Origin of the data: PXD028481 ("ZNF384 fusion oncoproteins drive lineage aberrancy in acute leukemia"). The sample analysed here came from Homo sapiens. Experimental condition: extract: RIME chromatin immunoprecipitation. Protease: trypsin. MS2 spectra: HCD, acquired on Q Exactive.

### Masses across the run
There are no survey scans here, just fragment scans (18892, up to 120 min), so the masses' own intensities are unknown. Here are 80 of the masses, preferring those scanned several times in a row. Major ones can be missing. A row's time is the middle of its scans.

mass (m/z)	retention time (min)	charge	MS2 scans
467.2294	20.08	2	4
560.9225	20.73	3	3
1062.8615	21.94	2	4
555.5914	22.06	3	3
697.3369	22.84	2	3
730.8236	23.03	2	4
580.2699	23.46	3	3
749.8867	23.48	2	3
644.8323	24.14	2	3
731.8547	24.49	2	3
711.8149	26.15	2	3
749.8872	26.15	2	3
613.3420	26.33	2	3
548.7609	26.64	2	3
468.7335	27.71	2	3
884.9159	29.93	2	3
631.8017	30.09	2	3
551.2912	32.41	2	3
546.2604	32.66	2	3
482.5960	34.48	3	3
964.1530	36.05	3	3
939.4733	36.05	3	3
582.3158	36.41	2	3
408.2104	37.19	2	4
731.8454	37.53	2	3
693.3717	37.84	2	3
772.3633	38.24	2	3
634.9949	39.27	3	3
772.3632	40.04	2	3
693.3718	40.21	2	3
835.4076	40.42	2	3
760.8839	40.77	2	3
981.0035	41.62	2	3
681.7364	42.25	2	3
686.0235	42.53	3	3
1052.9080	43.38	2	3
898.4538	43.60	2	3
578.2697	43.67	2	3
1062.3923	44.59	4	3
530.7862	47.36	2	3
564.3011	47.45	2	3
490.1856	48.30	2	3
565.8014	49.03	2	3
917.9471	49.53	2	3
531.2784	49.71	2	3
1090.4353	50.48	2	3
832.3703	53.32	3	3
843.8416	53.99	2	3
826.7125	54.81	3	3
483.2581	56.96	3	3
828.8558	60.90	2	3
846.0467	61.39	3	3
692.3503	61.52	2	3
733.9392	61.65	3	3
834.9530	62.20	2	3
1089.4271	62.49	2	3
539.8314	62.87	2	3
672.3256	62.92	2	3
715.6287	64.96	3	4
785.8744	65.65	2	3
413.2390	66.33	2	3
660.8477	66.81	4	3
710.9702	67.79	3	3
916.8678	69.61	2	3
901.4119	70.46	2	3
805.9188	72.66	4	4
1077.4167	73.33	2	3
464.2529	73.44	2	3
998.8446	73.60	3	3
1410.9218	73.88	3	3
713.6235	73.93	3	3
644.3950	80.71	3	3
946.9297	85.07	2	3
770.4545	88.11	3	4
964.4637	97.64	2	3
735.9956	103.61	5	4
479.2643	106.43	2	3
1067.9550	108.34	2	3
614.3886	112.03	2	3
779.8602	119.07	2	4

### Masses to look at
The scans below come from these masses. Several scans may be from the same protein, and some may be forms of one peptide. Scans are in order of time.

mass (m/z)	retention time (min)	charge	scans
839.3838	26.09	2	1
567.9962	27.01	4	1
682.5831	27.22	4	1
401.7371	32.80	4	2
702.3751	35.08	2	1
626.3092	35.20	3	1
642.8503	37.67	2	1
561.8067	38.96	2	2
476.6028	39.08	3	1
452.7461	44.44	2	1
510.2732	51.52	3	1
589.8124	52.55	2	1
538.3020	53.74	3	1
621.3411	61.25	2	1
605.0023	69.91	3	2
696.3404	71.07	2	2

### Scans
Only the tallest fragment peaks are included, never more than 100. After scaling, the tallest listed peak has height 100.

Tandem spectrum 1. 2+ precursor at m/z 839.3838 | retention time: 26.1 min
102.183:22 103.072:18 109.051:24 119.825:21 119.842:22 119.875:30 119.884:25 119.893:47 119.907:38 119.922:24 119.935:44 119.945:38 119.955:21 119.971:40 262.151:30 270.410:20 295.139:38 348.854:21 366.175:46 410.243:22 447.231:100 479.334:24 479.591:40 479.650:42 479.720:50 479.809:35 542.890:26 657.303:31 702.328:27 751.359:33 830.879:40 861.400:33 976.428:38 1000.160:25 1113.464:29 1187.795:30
Peak identities: y2 (262.151) | y9-18^2 (479.720) | b5 (702.328) | parent-17^2 (830.879) | y9 (976.428)
Peptide candidates:
1) YIFFMEPDANSTSR (confidence 60%)
2) anything else (confidence 40%)

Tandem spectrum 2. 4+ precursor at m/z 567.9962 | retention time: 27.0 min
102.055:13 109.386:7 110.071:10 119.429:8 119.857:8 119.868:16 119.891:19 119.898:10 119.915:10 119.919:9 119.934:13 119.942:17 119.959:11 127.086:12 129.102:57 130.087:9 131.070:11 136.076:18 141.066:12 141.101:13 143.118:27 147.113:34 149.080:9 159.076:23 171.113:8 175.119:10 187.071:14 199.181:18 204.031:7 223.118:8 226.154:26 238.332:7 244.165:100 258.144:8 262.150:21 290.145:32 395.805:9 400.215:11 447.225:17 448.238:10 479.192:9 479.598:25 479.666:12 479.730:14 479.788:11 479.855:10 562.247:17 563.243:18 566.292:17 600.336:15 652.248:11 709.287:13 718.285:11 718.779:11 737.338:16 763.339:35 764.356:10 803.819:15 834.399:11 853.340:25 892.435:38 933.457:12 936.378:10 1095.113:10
Peak identities: imm. H (110.071) | imm. Y (136.076) | a2 (141.101) | y1 (175.119) | y2 (290.145) | y14^3 (479.192) | b6 (566.292) | y14-18^2 (709.287) | y14^2 (718.285) | b17^2 (737.338) | y17^2 (803.819) | b10 (834.399) | y8 (853.340) | y9-64 (936.378)
Peptide candidates:
1) APKPDGPGGGPGGSHM(+15.99)GGNYGDDR (confidence 20%)
2) APKPDGPGGGP(+15.99)GGSHMGGNYGDDR (confidence 15%)
3) anything else (confidence 65%)
Localization is not certain.

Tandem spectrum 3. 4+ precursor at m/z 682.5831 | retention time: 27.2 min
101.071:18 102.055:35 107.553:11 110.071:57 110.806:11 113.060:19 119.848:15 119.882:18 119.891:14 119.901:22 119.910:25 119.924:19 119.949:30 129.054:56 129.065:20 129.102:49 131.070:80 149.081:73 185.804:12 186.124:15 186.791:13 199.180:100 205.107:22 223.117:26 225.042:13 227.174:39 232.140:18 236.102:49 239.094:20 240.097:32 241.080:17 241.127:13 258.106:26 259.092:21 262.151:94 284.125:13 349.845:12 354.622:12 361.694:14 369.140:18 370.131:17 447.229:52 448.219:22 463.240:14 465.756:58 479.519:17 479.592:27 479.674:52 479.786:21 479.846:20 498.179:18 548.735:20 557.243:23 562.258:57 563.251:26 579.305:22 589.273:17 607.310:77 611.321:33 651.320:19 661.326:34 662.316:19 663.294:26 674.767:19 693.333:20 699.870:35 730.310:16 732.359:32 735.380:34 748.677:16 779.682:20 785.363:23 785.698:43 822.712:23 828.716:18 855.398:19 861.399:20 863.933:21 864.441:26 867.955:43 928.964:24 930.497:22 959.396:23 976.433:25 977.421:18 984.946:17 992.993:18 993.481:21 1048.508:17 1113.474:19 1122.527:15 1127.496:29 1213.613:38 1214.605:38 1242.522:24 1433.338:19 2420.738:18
Peak identities: imm. Q (101.071) | imm. E (102.055) | a2 (199.180) | b2 (227.174) | y2 (232.140) | y8^2 (465.756) | y11^2 (607.310) | y18^3 (662.316) | y13^2 (699.870) | y14^2 (735.380) | y16^2 (863.933) | y16^2 M+1 (864.441) | y8 (930.497) | y18^2 (992.993) | y19-18^2 (1048.508) | y11 (1213.613)
Peptide candidates:
1) ILEQEEEEEQAGKPGEPSKKEEGR via the M+1 peak (confidence 80%)
2) ILEQEEEEEQ(+0.98)AGKPGEPSKKEEGR (confidence 5%)
3) anything else (confidence 15%)
A deamidated peptide is hard to tell from a heavier isotope of the unmodified one.

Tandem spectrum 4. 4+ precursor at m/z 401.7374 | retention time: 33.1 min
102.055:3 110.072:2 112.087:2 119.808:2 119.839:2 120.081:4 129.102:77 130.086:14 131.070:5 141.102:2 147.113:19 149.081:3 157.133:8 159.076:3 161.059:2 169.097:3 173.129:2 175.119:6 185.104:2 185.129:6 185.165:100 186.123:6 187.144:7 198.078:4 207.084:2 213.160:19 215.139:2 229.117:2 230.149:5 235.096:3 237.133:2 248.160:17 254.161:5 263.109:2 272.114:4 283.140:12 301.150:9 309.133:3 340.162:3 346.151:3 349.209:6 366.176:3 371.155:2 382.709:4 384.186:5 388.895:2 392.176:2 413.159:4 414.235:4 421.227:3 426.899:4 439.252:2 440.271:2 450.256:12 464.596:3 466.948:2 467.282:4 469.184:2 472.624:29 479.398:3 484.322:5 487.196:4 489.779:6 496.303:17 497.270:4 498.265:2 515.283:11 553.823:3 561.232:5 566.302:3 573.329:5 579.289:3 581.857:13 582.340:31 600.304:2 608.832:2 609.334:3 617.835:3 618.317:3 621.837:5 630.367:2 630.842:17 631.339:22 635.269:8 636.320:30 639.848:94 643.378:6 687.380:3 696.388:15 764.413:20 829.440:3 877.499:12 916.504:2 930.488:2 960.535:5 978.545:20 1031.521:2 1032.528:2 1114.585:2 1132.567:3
Peak identities: imm. H (110.072) | imm. R-17 (112.087) | y1 (175.119) | a2 (185.165) | b2 (213.160) | y2-18 (254.161) | b6^2 (382.709) | y9^3 (426.899) | b7^2 (439.252) | y10^3 (464.596) | y9-18^2 (630.842) | y9-17^2 (631.339) | y9^2 (639.848) | y10-18^2 (687.380) | y10^2 (696.388) | b6 (764.413) | b7 (877.499)
Peptide candidates:
1) VLLHWDLLRWPR (confidence 90%)

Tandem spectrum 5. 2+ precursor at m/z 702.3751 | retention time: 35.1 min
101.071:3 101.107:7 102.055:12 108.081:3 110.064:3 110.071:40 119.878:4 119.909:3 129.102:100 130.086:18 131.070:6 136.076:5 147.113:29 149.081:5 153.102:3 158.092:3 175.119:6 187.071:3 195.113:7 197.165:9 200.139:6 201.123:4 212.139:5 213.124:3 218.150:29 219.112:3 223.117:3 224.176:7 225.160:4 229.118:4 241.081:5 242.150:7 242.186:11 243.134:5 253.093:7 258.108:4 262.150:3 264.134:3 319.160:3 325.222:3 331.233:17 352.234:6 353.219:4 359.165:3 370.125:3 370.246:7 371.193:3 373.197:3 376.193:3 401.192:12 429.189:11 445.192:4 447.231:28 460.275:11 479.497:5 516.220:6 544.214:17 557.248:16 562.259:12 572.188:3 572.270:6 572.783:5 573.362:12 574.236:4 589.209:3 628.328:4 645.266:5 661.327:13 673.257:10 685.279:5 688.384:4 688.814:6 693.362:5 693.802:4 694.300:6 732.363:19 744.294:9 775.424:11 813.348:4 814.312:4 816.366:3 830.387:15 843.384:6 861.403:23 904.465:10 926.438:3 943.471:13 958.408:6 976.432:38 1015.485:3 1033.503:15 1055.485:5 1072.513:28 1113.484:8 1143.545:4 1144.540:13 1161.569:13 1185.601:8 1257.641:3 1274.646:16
Peak identities: imm. Q (101.071) | a1 (101.107) | imm. E (102.055) | y1-18 (129.102) | y1-17 (130.086) | y1 (147.113) | y2-18 (200.139) | y2-17 (201.123) | y2 (218.150) | b2-18 (224.176) | b2-17 (225.160) | b2 (242.186) | y3 (331.233) | b3-18 (352.234) | b3-17 (353.219) | b3 (370.246) | internal-LQE (371.193) | internal-ESDL (445.192) | y4 (460.275) | y5 (573.362) | b5 (628.328) | y6 (688.384) | parent-17^2 (693.362) | y7 (775.424) | b7 (830.387) | y8 (904.465) | b8-17 (926.438) | b8 (943.471) | y9-18 (1015.485) | y9 (1033.503) | b9-17 (1055.485) | b9 (1072.513) | y10-18 (1143.545) | y10-17 (1144.540) | y10 (1161.569) | b10 (1185.601) | y11 (1274.646)
Peptide candidates:
1) KLQEESDLELAK via the M+1 peak (confidence 90%)

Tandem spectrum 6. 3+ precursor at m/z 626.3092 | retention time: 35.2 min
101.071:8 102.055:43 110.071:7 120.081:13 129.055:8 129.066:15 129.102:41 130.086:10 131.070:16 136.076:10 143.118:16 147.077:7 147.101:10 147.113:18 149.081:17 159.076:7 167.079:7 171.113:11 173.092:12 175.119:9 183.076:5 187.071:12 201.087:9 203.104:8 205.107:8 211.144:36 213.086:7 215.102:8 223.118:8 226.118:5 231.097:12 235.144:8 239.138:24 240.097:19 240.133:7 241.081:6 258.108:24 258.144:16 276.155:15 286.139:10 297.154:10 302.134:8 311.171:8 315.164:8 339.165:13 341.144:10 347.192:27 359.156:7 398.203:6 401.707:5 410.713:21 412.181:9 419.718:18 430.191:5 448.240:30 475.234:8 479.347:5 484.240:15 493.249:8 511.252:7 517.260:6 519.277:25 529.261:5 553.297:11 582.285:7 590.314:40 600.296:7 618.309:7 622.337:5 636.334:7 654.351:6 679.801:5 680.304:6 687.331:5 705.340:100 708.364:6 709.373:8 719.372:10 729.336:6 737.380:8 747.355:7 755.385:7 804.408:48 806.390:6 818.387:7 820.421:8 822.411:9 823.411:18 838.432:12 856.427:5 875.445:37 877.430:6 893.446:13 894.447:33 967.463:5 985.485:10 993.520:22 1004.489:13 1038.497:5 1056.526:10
Peak identities: no ion series assigned
Peptide candidates: no confident match

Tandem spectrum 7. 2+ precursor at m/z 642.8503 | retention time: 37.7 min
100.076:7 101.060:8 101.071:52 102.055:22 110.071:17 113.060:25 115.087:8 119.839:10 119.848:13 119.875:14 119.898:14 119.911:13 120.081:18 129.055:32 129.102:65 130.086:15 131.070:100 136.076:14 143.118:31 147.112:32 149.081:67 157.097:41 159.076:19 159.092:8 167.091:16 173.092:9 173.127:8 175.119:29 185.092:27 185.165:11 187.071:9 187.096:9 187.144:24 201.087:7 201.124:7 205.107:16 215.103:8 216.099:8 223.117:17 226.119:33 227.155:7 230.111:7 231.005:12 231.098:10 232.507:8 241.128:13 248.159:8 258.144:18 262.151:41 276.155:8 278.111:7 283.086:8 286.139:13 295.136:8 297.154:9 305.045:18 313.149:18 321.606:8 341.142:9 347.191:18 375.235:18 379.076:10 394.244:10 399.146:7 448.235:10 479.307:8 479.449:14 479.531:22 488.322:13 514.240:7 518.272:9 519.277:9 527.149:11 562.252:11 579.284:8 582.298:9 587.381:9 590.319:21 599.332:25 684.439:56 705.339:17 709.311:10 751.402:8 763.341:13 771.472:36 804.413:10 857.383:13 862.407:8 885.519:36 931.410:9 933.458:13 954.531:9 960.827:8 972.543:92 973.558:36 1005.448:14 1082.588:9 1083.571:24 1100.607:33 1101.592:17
Peak identities: imm. Q (101.071) | a2 (157.097) | y1 (175.119) | b2 (185.092) | y2 (262.151) | b3-18 (295.136) | b3 (313.149) | y3 (375.235) | y4 (488.322) | y5 (587.381) | y11-18^2 (590.319) | y11^2 (599.332) | y6 (684.439) | y7 (771.472) | y8 (885.519) | y9-18 (954.531) | y9 (972.543) | y10-18 (1082.588) | y10-17 (1083.571) | y10 (1100.607)
Peptide candidates:
1) SPQSNSPVLLSR (confidence 99%)

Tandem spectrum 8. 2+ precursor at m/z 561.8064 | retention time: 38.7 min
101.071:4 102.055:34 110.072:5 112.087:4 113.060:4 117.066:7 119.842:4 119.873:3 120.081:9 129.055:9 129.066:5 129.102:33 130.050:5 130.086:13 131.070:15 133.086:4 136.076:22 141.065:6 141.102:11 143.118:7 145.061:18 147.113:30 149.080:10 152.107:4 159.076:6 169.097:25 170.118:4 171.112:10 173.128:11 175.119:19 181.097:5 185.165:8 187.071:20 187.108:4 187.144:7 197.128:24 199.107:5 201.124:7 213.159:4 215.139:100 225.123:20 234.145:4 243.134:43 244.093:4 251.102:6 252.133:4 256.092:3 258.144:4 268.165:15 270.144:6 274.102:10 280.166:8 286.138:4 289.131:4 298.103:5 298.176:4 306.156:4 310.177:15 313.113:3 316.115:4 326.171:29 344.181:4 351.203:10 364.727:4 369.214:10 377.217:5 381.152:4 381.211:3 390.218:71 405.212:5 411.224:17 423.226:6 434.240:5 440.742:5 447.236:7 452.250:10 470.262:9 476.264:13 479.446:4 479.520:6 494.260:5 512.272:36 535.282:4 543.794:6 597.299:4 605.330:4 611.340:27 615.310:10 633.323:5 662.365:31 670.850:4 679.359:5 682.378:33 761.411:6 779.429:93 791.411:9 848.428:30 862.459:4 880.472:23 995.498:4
Peak identities: a1 (102.055) | imm. F (120.081) | y1-18 (129.102) | y1-17 (130.086) | y1 (147.113) | a2 (215.139) | b2-18 (225.123) | b2 (243.134) | y5^2 (326.171) | b3 (344.181) | y6-18^2 (381.211) | y6^2 (390.218) | y7^2 (440.742) | y5-18 (633.323) | y6 (779.429) | y7-18 (862.459) | y7 (880.472)
Peptide candidates:
1) ELTKEDLFK (confidence 90%)

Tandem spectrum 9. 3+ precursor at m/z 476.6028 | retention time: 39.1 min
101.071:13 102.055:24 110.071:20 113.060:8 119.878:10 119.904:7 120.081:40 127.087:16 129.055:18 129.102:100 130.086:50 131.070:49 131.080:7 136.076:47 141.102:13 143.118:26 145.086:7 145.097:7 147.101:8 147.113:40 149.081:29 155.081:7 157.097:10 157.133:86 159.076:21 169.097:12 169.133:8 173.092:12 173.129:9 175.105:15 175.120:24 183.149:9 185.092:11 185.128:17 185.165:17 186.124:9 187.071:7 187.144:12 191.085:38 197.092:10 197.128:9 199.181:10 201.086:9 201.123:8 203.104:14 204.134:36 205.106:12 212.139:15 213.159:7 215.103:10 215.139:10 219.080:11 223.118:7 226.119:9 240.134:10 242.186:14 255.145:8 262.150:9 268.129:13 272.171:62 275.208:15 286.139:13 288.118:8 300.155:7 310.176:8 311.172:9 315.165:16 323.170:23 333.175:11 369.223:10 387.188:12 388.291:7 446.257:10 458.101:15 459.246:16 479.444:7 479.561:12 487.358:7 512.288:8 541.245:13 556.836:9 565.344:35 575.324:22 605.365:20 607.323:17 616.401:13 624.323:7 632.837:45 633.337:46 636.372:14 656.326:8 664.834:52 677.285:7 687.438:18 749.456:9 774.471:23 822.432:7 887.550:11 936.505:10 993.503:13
Peak identities: no ion series assigned
Peptide candidates: unassigned

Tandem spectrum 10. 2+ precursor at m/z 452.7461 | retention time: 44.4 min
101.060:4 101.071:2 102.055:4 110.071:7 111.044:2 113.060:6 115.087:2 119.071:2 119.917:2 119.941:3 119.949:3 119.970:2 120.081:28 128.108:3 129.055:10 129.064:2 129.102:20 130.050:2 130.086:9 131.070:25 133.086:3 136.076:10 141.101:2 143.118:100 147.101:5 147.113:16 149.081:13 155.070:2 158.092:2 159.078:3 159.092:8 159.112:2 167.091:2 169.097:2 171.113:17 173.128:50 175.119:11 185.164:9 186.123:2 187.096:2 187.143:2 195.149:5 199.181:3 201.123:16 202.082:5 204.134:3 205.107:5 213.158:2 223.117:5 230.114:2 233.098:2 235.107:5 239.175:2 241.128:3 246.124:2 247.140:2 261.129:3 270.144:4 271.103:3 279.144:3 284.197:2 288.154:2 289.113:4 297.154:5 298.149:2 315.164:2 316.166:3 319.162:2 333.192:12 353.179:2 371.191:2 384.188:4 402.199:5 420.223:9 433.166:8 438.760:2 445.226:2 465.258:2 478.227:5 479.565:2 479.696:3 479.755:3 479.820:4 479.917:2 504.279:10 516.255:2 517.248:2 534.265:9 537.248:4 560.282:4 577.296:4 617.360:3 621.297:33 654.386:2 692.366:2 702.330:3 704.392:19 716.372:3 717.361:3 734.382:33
Peak identities: y1-18 (129.102) | y1-17 (130.086) | a2 (143.118) | y1 (147.113) | imm. W (159.092) | b2 (171.113) | internal-SNS-18 (271.103) | b3 (284.197) | internal-SNS (289.113) | internal-LSN-18 (297.154) | internal-LSN (315.164) | y2-17 (316.166) | y2 (333.192) | internal-LSNS (402.199) | y3 (420.223) | y4-18 (516.255) | y4 (534.265) | y5 (621.297) | y6-18 (716.372) | y6-17 (717.361) | y6 (734.382)
Peptide candidates:
1) GILSNSWK (confidence 99%)

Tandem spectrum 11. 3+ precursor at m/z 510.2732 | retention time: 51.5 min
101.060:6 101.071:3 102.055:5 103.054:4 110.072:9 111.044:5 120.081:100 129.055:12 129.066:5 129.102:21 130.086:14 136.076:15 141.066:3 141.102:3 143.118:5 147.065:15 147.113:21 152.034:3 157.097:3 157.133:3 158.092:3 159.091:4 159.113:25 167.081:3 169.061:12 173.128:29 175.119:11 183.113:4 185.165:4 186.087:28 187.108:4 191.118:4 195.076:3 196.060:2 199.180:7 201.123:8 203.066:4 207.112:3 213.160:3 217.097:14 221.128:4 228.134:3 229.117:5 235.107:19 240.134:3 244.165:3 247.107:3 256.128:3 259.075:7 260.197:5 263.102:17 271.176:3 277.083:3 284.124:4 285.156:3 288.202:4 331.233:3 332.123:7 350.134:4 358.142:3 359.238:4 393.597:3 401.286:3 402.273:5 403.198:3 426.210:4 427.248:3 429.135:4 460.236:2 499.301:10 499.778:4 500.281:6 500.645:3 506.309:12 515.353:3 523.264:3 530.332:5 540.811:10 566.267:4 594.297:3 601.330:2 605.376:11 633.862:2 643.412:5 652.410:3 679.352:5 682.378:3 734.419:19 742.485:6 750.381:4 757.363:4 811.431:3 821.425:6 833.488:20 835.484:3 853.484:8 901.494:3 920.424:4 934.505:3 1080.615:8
Peak identities: imm. H (110.072) | imm. F (120.081) | y1-18 (129.102) | y1-17 (130.086) | y1 (147.113) | internal-GGL (228.134) | a2 (235.107) | y2 (260.197) | b2 (263.102) | y3 (331.233) | b3-18 (332.123) | b3 (350.134) | y4 (402.273) | y8^2 (427.248) | y5 (515.353) | y11^2 (540.811) | y13^2 (633.862) | y6 (652.410) | y8-18 (835.484) | y8 (853.484) | y11 (1080.615)
Peptide candidates:
1) FDSVGGLSNHIAALK (confidence 99%)

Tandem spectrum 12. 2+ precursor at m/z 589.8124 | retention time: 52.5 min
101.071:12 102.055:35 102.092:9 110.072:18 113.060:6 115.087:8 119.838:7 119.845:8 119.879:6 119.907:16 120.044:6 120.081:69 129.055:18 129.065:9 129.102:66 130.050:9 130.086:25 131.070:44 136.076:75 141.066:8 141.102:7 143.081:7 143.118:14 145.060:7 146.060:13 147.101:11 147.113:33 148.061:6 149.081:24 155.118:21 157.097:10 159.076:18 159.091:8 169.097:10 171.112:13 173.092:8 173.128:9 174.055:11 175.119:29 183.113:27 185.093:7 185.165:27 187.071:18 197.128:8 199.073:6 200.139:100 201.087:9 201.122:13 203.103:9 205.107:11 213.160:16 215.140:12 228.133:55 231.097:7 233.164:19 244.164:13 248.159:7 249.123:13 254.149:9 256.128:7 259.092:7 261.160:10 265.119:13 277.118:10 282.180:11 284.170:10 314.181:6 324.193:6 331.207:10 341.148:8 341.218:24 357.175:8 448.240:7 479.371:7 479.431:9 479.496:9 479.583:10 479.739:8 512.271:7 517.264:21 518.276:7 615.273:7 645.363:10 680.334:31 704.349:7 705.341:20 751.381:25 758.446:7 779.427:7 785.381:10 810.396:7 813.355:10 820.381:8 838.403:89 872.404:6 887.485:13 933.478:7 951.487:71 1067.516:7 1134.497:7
Peak identities: imm. E (102.055) | imm. Y (136.076) | y1 (175.119) | a2 (200.139) | b2 (228.133) | y3-17 (314.181) | b3-17 (324.193) | y3 (331.207) | b3 (341.218) | y6 (680.334) | y8 (838.403) | y9-18 (933.478) | y9 (951.487)
Peptide candidates:
1) NLLSAYGEVGR (confidence 99%)

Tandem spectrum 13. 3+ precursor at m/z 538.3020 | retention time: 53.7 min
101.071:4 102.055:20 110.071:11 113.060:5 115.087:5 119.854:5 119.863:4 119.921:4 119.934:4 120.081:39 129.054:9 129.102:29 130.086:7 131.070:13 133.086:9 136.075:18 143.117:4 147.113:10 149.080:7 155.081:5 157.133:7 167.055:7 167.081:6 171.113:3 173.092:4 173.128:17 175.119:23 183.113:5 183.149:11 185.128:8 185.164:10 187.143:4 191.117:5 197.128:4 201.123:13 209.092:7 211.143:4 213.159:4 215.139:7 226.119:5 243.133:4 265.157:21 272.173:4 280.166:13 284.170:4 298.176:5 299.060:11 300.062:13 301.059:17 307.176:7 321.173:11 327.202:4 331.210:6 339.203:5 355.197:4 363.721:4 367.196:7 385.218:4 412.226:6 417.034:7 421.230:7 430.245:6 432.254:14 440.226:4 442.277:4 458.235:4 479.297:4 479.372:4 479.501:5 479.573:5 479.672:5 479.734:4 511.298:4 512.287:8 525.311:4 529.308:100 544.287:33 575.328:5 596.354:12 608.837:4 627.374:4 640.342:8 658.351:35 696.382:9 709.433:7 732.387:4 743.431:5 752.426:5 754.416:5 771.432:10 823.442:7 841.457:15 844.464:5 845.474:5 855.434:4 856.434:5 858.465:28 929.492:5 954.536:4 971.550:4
Peak identities: imm. E (102.055) | y1-18 (129.102) | y1-17 (130.086) | y1 (147.113) | y4^2 (265.157) | internal-SPL-18 (280.166) | internal-SPL (298.176) | y5-17^2 (321.173) | internal-GSPL (355.197) | y3 (432.254) | y4-18 (511.298) | y4-17 (512.287) | y4 (529.308) | y5-18 (640.342) | y5 (658.351) | b10 (954.536)
Peptide candidates:
1) TGSPLSLNLAEPVWK via the M+1 peak (confidence 20%)
2) TGSPLSLN(+0.98)LAEPVWK (confidence 5%)
3) anything else (confidence 75%)
A deamidated peptide is hard to tell from a heavier isotope of the unmodified one.

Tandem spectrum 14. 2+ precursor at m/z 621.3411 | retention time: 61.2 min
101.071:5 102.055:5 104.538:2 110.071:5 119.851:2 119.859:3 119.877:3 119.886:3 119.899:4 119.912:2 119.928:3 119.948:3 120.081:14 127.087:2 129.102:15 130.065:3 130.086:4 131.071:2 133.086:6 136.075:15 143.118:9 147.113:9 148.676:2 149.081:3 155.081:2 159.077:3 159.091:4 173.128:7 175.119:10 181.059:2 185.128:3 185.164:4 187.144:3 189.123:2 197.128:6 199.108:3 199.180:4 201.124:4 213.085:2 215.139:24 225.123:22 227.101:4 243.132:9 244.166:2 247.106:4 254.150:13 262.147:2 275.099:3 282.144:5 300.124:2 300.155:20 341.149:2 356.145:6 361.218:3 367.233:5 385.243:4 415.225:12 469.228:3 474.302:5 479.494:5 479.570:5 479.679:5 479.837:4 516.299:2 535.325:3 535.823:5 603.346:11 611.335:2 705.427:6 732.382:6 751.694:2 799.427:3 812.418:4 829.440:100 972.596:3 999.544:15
Peak identities: a1 (102.055) | y1 (175.119) | internal-PE-28 (199.108) | a2 (215.139) | b2-18 (225.123) | internal-PE (227.101) | b2 (243.132) | y2 (262.147) | b3-18 (282.144) | b3 (300.155) | internal-PEE (356.145) | y3 (361.218) | y7^2 (415.225) | internal-LPEE (469.228) | y4 (474.302) | y5 (603.346) | y6 (732.382) | y7-17 (812.418) | y7 (829.440) | y9 (999.544)
Peptide candidates:
1) ELGLPEELVSR (confidence 99%)

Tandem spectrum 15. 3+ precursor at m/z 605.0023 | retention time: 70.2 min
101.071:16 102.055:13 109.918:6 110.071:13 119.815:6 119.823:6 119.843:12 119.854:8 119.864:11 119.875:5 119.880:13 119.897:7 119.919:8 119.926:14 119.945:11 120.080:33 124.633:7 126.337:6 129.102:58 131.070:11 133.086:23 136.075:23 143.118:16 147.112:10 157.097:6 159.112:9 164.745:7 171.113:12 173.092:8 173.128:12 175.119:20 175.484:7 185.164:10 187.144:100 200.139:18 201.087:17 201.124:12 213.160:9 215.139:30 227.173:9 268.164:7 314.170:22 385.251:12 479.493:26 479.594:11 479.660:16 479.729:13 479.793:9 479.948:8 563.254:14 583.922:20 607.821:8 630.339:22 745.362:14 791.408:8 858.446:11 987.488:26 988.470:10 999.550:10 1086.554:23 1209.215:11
Peak identities: imm. E (102.055) | y1 (175.119) | a2 (187.144) | b2 (215.139) | b3-18 (268.164) | internal-LAE (314.170) | y3 (385.251) | y10^2 (607.821) | y5 (630.339) | y6 (745.362) | y14-17^2 (791.408) | y7 (858.446) | y8 (987.488) | y9 (1086.554)
Peptide candidates:
1) TLAEIAKVELDNMPLR (confidence 99%)

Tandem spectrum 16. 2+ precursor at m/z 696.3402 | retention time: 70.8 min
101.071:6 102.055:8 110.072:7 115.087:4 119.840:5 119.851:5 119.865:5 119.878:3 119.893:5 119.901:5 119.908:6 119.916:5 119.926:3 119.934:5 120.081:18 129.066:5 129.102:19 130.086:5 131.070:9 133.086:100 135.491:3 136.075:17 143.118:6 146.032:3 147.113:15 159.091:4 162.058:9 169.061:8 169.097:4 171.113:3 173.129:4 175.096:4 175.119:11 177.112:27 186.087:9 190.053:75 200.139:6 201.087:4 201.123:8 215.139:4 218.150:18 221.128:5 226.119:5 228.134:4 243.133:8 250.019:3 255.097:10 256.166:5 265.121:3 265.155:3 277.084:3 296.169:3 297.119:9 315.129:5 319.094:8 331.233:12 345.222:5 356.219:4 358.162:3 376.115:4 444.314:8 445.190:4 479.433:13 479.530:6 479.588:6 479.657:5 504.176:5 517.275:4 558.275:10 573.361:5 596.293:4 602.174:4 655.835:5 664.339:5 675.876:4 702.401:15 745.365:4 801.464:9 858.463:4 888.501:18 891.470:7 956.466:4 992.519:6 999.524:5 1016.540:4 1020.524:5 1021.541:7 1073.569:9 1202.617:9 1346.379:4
Peak identities: imm. Q (101.071) | imm. E (102.055) | y1-18 (129.102) | y1-17 (130.086) | y1 (147.113) | a1 (162.058) | b1 (190.053) | y2-18 (200.139) | y2-17 (201.123) | y2 (218.150) | b2-64 (255.097) | internal-EGQ-18 (297.119) | internal-EGQ (315.129) | b2 (319.094) | y3 (331.233) | internal-ELL (356.219) | internal-VEE (358.162) | b3 (376.115) | y4 (444.314) | internal-SVEE (445.190) | b4 (504.176) | y5 (573.361) | parent-64^2 (664.339) | y6 (702.401) | y7 (801.464) | y8 (888.501) | y9-17 (999.524) | y10 (1073.569) | y11 (1202.617)
Peptide candidates:
1) (+42.01)-M(+15.99)EGQSVEELLAK (confidence 99%)

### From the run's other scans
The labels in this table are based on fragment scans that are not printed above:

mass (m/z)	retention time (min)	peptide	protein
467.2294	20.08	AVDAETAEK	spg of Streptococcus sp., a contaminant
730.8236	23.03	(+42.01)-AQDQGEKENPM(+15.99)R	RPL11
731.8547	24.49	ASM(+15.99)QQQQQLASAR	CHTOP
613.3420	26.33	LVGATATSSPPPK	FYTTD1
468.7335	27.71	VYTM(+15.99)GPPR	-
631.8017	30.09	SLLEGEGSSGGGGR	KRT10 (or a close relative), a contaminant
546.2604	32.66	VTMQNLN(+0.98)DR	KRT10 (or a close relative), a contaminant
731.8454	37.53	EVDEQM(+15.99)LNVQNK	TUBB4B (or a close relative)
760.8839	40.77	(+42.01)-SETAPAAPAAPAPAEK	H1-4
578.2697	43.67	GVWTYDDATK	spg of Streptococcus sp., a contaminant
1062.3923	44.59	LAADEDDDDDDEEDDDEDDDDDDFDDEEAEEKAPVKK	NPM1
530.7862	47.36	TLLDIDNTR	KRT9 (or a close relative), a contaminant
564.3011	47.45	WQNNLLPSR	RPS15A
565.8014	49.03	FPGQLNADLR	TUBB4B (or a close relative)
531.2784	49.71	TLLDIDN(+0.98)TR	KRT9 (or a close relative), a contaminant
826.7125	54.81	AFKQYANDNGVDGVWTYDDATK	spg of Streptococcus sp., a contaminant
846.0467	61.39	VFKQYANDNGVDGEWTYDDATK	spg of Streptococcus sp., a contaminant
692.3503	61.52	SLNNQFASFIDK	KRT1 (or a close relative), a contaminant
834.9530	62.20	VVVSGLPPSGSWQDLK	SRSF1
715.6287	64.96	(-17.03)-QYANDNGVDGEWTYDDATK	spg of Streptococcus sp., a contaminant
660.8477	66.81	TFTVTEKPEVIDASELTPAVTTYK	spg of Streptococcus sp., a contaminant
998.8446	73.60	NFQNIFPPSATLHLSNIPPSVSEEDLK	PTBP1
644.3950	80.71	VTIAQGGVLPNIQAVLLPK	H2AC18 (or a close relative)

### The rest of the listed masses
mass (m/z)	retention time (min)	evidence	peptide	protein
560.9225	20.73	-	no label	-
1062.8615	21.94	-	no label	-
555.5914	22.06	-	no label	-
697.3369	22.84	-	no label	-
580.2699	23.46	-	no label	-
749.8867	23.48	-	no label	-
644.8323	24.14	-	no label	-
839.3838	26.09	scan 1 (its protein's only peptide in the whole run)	YIFFMEPDANSTSR (uncertain)	NRG1, if the peptide is right (rests on one peptide)
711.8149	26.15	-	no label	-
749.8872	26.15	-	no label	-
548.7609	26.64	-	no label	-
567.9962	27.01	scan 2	APKPDGPGGGPGGSHM(+15.99)GGNYGDDR (only a guess)	FUS, if the peptide is right
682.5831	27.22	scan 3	ILEQEEEEEQAGKPGEPSKKEEGR via the M+1 peak (uncertain)	SRRT
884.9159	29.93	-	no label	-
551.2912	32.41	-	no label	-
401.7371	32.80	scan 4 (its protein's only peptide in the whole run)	VLLHWDLLRWPR	ABCA13 (rests on one peptide)
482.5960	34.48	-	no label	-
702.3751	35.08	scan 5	KLQEESDLELAK via the M+1 peak	EIF3J
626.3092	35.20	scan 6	no label	-
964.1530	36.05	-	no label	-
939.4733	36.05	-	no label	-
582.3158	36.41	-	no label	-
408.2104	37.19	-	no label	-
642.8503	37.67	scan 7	SPQSNSPVLLSR	HMCES
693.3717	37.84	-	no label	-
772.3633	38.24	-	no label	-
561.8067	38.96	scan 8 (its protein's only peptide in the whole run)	ELTKEDLFK	CDCA5 (rests on one peptide)
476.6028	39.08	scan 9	no label	-
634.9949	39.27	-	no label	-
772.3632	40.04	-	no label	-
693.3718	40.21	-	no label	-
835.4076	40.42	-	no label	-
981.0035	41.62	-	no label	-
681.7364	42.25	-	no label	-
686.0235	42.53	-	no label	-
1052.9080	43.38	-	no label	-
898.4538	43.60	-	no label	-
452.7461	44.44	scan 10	GILSNSWK	NCBP3
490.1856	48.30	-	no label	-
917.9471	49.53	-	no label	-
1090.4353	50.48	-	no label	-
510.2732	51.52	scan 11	FDSVGGLSNHIAALK	ATAD2
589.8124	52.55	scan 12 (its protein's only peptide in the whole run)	NLLSAYGEVGR	ABT1 (rests on one peptide)
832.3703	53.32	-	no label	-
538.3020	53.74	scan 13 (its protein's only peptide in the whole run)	TGSPLSLNLAEPVWK via the M+1 peak (only a guess)	HERC2, if the peptide is right (rests on one peptide)
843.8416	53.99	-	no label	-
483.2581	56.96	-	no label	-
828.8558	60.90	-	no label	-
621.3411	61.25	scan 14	ELGLPEELVSR	GMPS
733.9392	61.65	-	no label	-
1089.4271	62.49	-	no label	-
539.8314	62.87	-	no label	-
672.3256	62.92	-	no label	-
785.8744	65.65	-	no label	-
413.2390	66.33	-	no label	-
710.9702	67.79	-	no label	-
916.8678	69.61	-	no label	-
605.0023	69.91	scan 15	TLAEIAKVELDNMPLR	NONO
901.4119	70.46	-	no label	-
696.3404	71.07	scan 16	(+42.01)-M(+15.99)EGQSVEELLAK	RRS1
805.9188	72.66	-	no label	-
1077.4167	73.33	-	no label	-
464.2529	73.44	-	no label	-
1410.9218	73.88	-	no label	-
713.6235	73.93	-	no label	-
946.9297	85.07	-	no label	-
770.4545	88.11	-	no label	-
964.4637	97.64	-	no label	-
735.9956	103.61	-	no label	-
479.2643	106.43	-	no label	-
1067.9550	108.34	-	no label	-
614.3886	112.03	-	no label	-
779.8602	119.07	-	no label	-